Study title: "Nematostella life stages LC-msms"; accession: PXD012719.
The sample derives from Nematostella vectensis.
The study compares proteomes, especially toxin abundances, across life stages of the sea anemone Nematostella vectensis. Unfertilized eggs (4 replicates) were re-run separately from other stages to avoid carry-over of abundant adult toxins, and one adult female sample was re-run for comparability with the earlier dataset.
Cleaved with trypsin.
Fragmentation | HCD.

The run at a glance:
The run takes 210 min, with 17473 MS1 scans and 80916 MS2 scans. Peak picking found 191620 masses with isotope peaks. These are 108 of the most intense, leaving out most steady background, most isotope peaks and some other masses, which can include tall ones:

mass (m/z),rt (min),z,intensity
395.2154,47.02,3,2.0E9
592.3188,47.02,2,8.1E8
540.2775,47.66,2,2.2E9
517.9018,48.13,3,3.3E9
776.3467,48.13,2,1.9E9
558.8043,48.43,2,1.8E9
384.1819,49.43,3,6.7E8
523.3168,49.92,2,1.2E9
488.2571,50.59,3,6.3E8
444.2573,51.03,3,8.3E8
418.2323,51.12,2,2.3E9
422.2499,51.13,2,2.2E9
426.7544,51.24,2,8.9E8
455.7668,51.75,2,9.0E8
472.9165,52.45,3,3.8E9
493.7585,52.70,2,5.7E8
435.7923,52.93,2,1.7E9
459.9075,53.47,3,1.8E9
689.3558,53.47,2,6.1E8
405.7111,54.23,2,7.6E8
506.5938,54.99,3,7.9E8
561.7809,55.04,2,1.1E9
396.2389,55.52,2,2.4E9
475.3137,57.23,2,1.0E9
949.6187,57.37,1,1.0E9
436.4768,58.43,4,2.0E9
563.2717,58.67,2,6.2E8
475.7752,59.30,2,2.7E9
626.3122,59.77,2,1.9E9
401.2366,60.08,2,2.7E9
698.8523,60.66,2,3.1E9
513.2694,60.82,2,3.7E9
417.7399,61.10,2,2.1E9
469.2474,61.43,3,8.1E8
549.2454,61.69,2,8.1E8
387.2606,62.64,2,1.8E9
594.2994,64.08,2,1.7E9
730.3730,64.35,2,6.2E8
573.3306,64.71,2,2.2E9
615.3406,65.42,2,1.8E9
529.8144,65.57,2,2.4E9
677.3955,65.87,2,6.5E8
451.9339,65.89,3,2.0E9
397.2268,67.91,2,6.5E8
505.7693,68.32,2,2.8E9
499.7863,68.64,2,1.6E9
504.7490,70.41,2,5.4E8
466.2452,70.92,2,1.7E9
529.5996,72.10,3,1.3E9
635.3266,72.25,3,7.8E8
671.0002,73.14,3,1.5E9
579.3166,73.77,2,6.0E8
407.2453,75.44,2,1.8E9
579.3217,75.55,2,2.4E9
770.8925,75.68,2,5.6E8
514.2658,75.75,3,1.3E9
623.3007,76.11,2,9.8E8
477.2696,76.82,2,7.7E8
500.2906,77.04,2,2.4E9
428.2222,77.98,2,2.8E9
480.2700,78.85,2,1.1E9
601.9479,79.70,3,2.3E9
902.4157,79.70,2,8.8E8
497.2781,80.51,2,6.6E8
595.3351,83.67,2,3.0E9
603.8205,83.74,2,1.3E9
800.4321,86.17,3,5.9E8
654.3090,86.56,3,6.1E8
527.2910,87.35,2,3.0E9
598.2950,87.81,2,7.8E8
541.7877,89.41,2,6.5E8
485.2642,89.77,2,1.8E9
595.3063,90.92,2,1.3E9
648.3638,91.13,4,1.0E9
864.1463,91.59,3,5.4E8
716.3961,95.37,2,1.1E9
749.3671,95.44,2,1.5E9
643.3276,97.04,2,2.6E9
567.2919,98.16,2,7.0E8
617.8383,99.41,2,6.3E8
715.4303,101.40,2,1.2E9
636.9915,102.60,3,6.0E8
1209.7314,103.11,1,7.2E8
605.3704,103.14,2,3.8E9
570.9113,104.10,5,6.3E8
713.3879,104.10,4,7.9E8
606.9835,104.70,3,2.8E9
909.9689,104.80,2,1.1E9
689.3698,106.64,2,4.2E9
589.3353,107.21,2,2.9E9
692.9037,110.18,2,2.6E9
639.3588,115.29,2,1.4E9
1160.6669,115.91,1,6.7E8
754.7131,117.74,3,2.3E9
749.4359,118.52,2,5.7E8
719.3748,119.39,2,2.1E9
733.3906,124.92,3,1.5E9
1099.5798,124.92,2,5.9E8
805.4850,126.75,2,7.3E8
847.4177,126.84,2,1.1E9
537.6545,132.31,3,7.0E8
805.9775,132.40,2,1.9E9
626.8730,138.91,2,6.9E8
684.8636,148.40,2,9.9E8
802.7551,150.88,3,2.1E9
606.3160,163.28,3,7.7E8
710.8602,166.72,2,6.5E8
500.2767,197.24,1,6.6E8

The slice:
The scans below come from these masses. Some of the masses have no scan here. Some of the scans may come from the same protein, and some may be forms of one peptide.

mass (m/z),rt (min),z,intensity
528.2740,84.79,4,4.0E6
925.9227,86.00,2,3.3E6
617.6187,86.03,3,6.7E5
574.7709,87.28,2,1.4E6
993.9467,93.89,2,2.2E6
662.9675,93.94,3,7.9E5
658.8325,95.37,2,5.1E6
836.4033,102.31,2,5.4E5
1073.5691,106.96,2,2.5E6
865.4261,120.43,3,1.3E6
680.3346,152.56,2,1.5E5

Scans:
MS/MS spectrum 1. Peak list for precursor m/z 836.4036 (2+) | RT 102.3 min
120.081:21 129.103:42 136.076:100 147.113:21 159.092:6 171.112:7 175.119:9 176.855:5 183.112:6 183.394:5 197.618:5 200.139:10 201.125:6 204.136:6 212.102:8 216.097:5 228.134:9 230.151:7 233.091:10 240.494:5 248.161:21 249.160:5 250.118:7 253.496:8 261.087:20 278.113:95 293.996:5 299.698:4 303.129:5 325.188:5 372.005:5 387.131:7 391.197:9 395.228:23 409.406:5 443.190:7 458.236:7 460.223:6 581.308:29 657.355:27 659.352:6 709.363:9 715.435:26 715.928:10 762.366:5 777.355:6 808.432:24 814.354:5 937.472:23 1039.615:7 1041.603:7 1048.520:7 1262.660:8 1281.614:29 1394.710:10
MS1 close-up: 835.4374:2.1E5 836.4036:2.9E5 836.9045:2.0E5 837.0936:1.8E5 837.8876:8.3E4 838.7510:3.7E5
Peak annotations: 147.113 is y1 +K; 248.161 is y2 +T; 395.228 is y3 +F; 581.308 is y4 +W; 709.363 is y5 +Q; 808.432 is y6 +V; 937.472 is y7 +E; 1281.614 is y10 +SEQ; 1394.710 is y11 +L; 278.113 is b2 +YN; 391.197 is b3 +L; 129.103 is y1-18; 230.151 is y2-18; 1048.520 is y8-17; 261.087 is b2-17; 460.223 is b4-18; 250.118 is a2; 200.139 is internal-NL-28; 228.134 is internal-NL; 120.081 is Imm-F; 136.076 is Imm-Y; 159.092 is Imm-W
Possible identities:
* YNLSEQEVQWFTK, confident, 99%

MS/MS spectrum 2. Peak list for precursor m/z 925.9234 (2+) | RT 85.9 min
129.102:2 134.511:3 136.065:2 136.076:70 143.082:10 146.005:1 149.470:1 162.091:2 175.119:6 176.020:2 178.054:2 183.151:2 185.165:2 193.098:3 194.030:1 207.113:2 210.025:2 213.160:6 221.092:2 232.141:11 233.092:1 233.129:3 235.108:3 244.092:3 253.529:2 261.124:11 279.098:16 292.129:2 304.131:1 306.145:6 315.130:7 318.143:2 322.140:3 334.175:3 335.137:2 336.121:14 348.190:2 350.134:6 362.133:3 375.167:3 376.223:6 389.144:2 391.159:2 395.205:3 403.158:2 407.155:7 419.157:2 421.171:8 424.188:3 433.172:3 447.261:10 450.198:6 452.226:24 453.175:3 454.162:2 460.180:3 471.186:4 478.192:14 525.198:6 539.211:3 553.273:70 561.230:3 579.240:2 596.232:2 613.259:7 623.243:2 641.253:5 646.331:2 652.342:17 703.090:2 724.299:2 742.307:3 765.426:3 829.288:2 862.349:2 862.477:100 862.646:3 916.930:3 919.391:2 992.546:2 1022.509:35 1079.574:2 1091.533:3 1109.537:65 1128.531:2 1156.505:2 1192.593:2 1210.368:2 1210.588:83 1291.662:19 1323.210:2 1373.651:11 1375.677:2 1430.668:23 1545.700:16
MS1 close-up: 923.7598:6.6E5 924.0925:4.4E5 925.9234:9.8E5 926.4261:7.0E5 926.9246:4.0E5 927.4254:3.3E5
Peak annotations: 175.119 is y1 +R; 232.141 is y2 +G; 395.205 is y3 +Y; 452.226 is y4 +G; 553.273 is y5 +T; 652.342 is y6 +V; 765.426 is y7 +L; 862.477 is y8 +P; 1022.509 is y9 +C(+57.02); 1109.537 is y10 +S; 1210.588 is y11 +T; 1373.651 is y12 +Y; 1430.668 is y13 +G; 1545.700 is y14 +D; 143.082 is b2 +AA; 306.145 is b3 +Y; 421.171 is b4 +D; 478.192 is b5 +G; 641.253 is b6 +Y; 742.307 is b7 +T; 1091.533 is y10-18; 403.158 is b4-18; 460.180 is b5-18; 623.243 is b6-18; 724.299 is b7-18; 450.198 is a5; 613.259 is a6; 185.165 is internal-LV-28; 193.098 is internal-GY-28; 207.113 is internal-AY-28; 213.160 is internal-LV; 221.092 is internal-GY; 235.108 is internal-AY; 279.098 is internal-YD; 304.131 is internal-GYT-18; 322.140 is internal-GYT; 336.121 is internal-YDG; 350.134 is internal-AYD; 407.155 is internal-AYDG; 136.076 is Imm-Y
Possible identities:
* AAYDGYTSC(+57.02)PLVTGYGR, confident, 99%

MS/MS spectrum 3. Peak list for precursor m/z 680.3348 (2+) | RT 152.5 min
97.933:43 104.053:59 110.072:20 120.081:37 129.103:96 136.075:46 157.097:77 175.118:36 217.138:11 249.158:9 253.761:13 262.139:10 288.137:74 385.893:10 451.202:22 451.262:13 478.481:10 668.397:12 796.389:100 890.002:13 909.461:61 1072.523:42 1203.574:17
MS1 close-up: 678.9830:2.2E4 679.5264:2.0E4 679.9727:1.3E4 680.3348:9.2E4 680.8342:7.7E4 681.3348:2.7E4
Peak annotations: 175.118 is y1 +R; 451.262 is y3 +YL; 796.389 is y6 +TED; 909.461 is y7 +I; 1072.523 is y8 +Y; 1203.574 is y9 +M; 157.097 is b1 +(+43.01)-I; 288.137 is b2 +M; 451.202 is b3 +Y; 129.103 is a1; 104.053 is Imm-M; 136.075 is Imm-Y
Possible identities:
* (+43.01)-IMYITEDYLR, fairly confident, 85%

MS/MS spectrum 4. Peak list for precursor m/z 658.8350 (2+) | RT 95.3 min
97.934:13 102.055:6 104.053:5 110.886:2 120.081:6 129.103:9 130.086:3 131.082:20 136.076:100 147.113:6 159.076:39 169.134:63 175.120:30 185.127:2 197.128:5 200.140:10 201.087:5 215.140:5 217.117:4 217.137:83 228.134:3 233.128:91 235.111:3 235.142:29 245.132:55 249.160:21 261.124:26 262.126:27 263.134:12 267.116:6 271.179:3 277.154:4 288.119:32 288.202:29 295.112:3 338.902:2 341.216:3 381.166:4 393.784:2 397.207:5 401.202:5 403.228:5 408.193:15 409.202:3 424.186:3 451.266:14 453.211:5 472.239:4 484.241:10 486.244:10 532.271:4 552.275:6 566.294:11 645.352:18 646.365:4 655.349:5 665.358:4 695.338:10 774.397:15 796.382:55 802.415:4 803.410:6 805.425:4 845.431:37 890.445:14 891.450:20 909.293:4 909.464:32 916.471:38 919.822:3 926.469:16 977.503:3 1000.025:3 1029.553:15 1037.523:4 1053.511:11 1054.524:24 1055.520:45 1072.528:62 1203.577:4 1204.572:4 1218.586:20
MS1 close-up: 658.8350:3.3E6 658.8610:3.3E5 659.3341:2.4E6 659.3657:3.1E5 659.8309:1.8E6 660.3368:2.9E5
Against scan 3, this peptide measures about 43.00 Da lighter. Recurring here: scan 3's y1, y3, y6, y7, y8 and y9. Moved by the same mass: that scan's b2 to 245.132, b3 to 408.193.
Peak annotations: 175.120 is y1 +R; 288.202 is y2 +L; 451.266 is y3 +Y; 566.294 is y4 +D; 695.338 is y5 +E; 796.382 is y6 +T; 909.464 is y7 +I; 1072.528 is y8 +Y; 1203.577 is y9 +M; 245.132 is b2 +IM; 408.193 is b3 +Y; 271.179 is y2-17; 891.450 is y7-18; 1054.524 is y8-18; 1055.520 is y8-17; 217.137 is a2; 197.128 is internal-IT-18; 215.140 is internal-IT; 249.160 is internal-YI-28; 267.116 is internal-MY-28; 277.154 is internal-YI; 295.112 is internal-MY; 102.055 is Imm-E; 104.053 is Imm-M; 136.076 is Imm-Y; 1204.572 is y9 isotope
Possible identities:
* IMYITEDYLR, fairly confident, 90%
Another precursor seems to contribute: YVEFNLVYDR, charge 2, m/z 659.33; its peaks: 453.211 is y3; 552.275 is y4; 665.358 is y5; 926.469 is y7

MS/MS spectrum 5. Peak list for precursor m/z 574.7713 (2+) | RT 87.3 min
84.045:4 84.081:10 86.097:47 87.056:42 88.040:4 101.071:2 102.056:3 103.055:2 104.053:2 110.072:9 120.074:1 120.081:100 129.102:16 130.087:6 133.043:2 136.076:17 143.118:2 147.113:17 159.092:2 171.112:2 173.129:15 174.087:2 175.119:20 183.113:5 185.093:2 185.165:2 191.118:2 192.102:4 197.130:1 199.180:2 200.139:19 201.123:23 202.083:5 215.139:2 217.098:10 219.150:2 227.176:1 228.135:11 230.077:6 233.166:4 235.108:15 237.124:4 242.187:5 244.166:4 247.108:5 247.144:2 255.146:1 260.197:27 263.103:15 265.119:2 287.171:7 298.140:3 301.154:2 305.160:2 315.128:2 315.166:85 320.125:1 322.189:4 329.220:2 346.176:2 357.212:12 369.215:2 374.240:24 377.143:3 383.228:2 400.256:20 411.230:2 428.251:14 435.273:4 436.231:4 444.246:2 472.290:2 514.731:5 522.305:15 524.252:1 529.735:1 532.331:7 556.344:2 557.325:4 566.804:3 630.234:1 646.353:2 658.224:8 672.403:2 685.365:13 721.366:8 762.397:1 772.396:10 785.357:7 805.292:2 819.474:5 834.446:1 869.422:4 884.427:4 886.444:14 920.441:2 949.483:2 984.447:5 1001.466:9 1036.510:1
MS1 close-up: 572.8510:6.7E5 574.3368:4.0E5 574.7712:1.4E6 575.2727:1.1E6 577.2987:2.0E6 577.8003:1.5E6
Peak annotations: 175.119 is y1 +R; 322.189 is y2 +F; 435.273 is y3 +L; 522.305 is y4 +S; 685.365 is y5 +Y; 772.396 is y6 +S; 886.444 is y7 +N; 1001.466 is y8 +D; 263.103 is b2 +FD; 377.143 is b3 +N; 305.160 is y2-17; 869.422 is y7-17; 984.447 is y8-17; 235.108 is a2; 86.097 is Imm-L/I; 87.056 is Imm-N; 88.040 is Imm-D; 120.081 is Imm-F; 136.076 is Imm-Y
Possible identities:
* FDNSYSLFR, confident, 99%

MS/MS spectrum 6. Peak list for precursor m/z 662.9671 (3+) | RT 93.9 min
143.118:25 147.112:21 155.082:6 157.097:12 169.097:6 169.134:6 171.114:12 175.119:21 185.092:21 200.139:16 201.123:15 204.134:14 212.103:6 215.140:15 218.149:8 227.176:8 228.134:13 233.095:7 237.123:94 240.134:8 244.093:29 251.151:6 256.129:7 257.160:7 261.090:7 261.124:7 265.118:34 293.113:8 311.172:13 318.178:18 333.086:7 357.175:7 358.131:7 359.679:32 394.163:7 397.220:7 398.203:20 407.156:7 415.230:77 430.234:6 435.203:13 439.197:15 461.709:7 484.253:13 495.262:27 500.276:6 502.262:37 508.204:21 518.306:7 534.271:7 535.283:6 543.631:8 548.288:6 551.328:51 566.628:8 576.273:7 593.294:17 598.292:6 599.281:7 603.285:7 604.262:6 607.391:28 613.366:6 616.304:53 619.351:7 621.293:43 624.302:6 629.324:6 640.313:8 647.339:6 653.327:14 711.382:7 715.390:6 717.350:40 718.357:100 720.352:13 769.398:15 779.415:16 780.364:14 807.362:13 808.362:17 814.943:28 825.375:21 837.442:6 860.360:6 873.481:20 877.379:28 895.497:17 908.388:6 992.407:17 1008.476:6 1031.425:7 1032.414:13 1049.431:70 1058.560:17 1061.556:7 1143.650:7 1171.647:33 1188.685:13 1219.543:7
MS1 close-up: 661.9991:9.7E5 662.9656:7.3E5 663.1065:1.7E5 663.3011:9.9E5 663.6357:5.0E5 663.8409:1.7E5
Peak annotations: 147.112 is y1 +K; 204.134 is y2 +G; 318.178 is y3 +N; 415.230 is y4 +P; 502.262 is y5 +S; 616.304 is y6 +N; 717.350 is y7 +T; 877.379 is y8 +C(+57.02); 439.197 is y8^2; 992.407 is y9 +D; 1049.431 is y10 +G; 1219.543 is y12 +GI; 265.118 is b2 +TY; 394.163 is b3 +E; 508.204 is b4 +N; 621.293 is b5 +I; 825.375 is b7 +FG; 397.220 is y4-18; 398.203 is y4-17; 484.253 is y5-18; 598.292 is y6-18; 599.281 is y6-17; 860.360 is y8-17; 1031.425 is y10-18; 1032.414 is y10-17; 603.285 is b5-18; 604.262 is b5-17; 807.362 is b7-18; 808.362 is b7-17; 237.123 is a2; 593.294 is a5; 143.118 is internal-GI-28; 157.097 is internal-SP-28; 171.114 is internal-GI; 185.092 is internal-SP; 200.139 is internal-NI-28; 212.103 is internal-PN; 228.134 is internal-NI; 244.093 is internal-EN; 293.113 is internal-YE; 333.086 is internal-GDC(+57.02); 357.175 is internal-ENI; 407.156 is internal-YEN
Possible identities:
* TYENIFGIGDC(+57.02)TNSPNGK, confident, 99%

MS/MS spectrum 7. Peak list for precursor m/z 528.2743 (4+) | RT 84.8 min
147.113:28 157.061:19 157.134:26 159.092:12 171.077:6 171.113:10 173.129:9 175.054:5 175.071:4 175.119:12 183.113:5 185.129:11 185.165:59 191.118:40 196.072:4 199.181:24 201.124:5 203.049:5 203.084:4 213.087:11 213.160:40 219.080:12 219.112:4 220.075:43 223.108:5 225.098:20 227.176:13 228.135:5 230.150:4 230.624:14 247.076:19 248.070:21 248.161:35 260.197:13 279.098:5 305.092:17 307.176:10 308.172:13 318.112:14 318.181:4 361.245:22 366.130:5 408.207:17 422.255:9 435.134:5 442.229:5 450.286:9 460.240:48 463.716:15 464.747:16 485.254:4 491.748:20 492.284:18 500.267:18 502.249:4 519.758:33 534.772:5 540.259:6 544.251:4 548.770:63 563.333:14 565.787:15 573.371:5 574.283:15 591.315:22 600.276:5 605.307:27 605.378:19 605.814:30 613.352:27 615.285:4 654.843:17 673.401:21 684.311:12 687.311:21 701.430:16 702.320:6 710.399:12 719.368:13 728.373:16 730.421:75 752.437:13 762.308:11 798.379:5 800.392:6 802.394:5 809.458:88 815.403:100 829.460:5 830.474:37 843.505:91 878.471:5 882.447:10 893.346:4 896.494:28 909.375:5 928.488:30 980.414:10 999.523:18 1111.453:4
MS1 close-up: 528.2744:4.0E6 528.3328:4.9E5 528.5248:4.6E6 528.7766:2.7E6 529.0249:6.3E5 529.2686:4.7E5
Peak annotations: 147.113 is y1 +K; 248.161 is y2 +T; 460.240 is y4 +PD; 230.624 is y4^2; 574.283 is y5 +N; 802.394 is y7 +EV; 171.113 is b2 +GI; 308.172 is b3 +H; 491.748 is b8^2; 548.770 is b9^2 +N; 605.307 is b10^2 +L; 654.843 is b11^2 +V; 719.368 is b12^2 +E; 230.150 is y2-18; 442.229 is y4-18; 540.259 is b9-17^2; 605.814 is b10^2 isotope
Possible identities:
* GIHLNFYHNLVEVNPDTK, confident, 99%

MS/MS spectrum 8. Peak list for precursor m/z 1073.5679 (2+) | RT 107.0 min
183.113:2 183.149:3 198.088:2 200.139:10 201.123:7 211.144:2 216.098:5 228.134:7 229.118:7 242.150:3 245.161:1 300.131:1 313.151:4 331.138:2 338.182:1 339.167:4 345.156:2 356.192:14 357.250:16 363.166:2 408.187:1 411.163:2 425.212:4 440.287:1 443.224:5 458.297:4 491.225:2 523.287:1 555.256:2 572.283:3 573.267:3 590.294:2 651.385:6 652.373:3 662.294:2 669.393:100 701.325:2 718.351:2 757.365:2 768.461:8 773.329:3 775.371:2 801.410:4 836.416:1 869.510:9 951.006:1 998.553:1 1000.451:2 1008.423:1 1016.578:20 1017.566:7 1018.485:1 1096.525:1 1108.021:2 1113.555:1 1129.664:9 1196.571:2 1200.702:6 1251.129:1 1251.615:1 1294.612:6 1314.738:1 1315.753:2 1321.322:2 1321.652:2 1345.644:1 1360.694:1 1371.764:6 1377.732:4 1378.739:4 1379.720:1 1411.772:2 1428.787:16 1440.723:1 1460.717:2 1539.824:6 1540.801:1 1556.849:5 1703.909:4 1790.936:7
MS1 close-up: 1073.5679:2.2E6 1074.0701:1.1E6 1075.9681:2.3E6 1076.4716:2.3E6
Peak annotations: 357.250 is y3 +PIK; 458.297 is y4 +T; 669.393 is y6 +PN; 768.461 is y7 +V; 869.510 is y8 +T; 1016.578 is y9 +F; 1129.664 is y10 +I; 1200.702 is y11 +A; 1314.738 is y12 +N; 1371.764 is y13 +G; 1428.787 is y14 +G; 1556.849 is y15 +Q; 1703.909 is y16 +F; 1790.936 is y17 +S; 228.134 is b2 +NL; 356.192 is b3 +Q; 443.224 is b4 +S; 590.294 is b5 +F; 718.351 is b6 +Q; 775.371 is b7 +G; 440.287 is y4-18; 651.385 is y6-18; 652.373 is y6-17; 1539.824 is y15-17; 951.006 is y18-18^2; 338.182 is b3-18; 339.167 is b3-17; 425.212 is b4-18; 572.283 is b5-18; 573.267 is b5-17; 701.325 is b6-17; 757.365 is b7-18; 1000.451 is b10-17; 1460.717 is b14-17; 200.139 is a2; 183.113 is internal-TV-18; 183.149 is internal-PI-28; 198.088 is internal-QS-18; 201.123 is internal-TV; 211.144 is internal-PI; 216.098 is internal-QS; 242.150 is internal-LQ; 300.131 is internal-GGNA; 313.151 is internal-PNT; 345.156 is internal-QSF-18; 363.166 is internal-QSF; 491.225 is internal-QSFQ; 523.287 is internal-PNTPI
Possible identities:
* NLQSFQGGNAIFTVPNTPIK, confident, 99%

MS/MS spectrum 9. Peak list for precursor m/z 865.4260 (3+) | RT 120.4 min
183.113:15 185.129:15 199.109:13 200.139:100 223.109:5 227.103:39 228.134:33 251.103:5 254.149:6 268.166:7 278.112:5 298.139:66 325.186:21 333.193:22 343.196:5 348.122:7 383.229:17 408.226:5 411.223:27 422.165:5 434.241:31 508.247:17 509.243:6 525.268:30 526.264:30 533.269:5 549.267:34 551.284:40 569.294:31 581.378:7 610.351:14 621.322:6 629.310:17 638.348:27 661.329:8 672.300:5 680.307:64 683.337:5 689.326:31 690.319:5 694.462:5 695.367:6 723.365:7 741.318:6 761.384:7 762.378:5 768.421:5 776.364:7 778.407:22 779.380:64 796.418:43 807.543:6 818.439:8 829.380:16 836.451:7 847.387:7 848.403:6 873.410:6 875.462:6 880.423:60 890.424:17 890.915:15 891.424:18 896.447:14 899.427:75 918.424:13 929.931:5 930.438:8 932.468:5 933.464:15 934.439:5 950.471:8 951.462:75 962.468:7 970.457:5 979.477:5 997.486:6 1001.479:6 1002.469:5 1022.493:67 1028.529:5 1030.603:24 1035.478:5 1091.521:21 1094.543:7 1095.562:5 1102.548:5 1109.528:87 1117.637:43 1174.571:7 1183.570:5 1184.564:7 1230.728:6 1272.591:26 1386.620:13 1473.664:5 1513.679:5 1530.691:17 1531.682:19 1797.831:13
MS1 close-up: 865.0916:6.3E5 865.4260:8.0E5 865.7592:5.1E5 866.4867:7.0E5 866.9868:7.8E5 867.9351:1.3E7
Peak annotations: 333.193 is y2 +WK; 434.241 is y3 +T; 549.267 is y4 +D; 680.307 is y5 +M; 779.380 is y6 +V; 880.423 is y7 +T; 951.462 is y8 +A; 1022.493 is y9 +A; 1109.528 is y10 +S; 1272.591 is y11 +Y; 1386.620 is y12 +N; 1473.664 is y13 +S; 1530.691 is y14 +G; 1797.831 is y17 +PGI; 899.427 is y17^2; 1183.570 is y23^2; 228.134 is b2 +NL; 325.186 is b3 +P; 525.268 is b5 +EA; 638.348 is b6 +L; 695.367 is b7 +G; 796.418 is b8 +T; 934.439 is y8-17; 1091.521 is y10-18; 1513.679 is y14-17; 890.424 is y17-18^2; 890.915 is y17-17^2; 1174.571 is y23-18^2; 508.247 is b5-17; 621.322 is b6-17; 778.407 is b8-18; 875.462 is b9-18; 933.464 is b10-17; 200.139 is a2; 610.351 is a6; 768.421 is a8; 185.129 is internal-AL; 199.109 is internal-TP; 223.109 is internal-YS-28; 227.103 is internal-PE; 251.103 is internal-YS; 268.166 is internal-PGI; 278.112 is internal-NY; 298.139 is internal-PEA; 343.196 is internal-ALGT; 348.122 is internal-MDT; 411.223 is internal-LPEA; 422.165 is internal-GSNY; 526.264 is internal-PGIGSN; 569.294 is internal-PEALGT; 891.424 is y17-17^2 isotope; 1531.682 is y14 isotope
Possible identities:
* NLPEALGTPGIGSNYSAATVMDTWK selected as M+1, confident, 99%

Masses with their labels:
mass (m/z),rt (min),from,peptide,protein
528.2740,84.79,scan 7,GIHLNFYHNLVEVNPDTK,"Sulfide:quinone oxidoreductase, mitochondrial (A7REX4)"
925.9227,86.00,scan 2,AAYDGYTSC(+57.02)PLVTGYGR,"Sulfide:quinone oxidoreductase, mitochondrial (A7REX4)"
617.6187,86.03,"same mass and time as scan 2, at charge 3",AAYDGYTSC(+57.02)PLVTGYGR,"Sulfide:quinone oxidoreductase, mitochondrial (A7REX4)"
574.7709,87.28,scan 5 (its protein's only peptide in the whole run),FDNSYSLFR,GOLD domain-containing protein (A7SAW2) (rests on one peptide)
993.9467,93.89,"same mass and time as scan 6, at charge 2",TYENIFGIGDC(+57.02)TNSPNGK,"Sulfide:quinone oxidoreductase, mitochondrial (A7REX4)"
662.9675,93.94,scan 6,TYENIFGIGDC(+57.02)TNSPNGK,"Sulfide:quinone oxidoreductase, mitochondrial (A7REX4)"
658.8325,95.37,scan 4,IMYITEDYLR,"Sulfide:quinone oxidoreductase, mitochondrial (A7REX4)"
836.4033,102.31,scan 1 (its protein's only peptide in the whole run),YNLSEQEVQWFTK,DNA replication complex GINS protein PSF1 (A7SVK7) (rests on one peptide)
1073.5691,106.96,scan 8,NLQSFQGGNAIFTVPNTPIK,"Sulfide:quinone oxidoreductase, mitochondrial (A7REX4)"
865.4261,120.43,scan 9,NLPEALGTPGIGSNYSAATVMDTWK selected as M+1,"Sulfide:quinone oxidoreductase, mitochondrial (A7REX4)"
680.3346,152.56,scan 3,(+43.01)-IMYITEDYLR,"Sulfide:quinone oxidoreductase, mitochondrial (A7REX4)"

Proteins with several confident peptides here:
- Scans 2, 3, 4, 6, 7, 8 and 9: 6 peptides of Sulfide:quinone oxidoreductase, mitochondrial (NEMVEDRAFT_v1g157740, A7REX4). These scans cover residues 141-185, 193-202, 240-257, 319-336 and 363-379 of its 443 residues.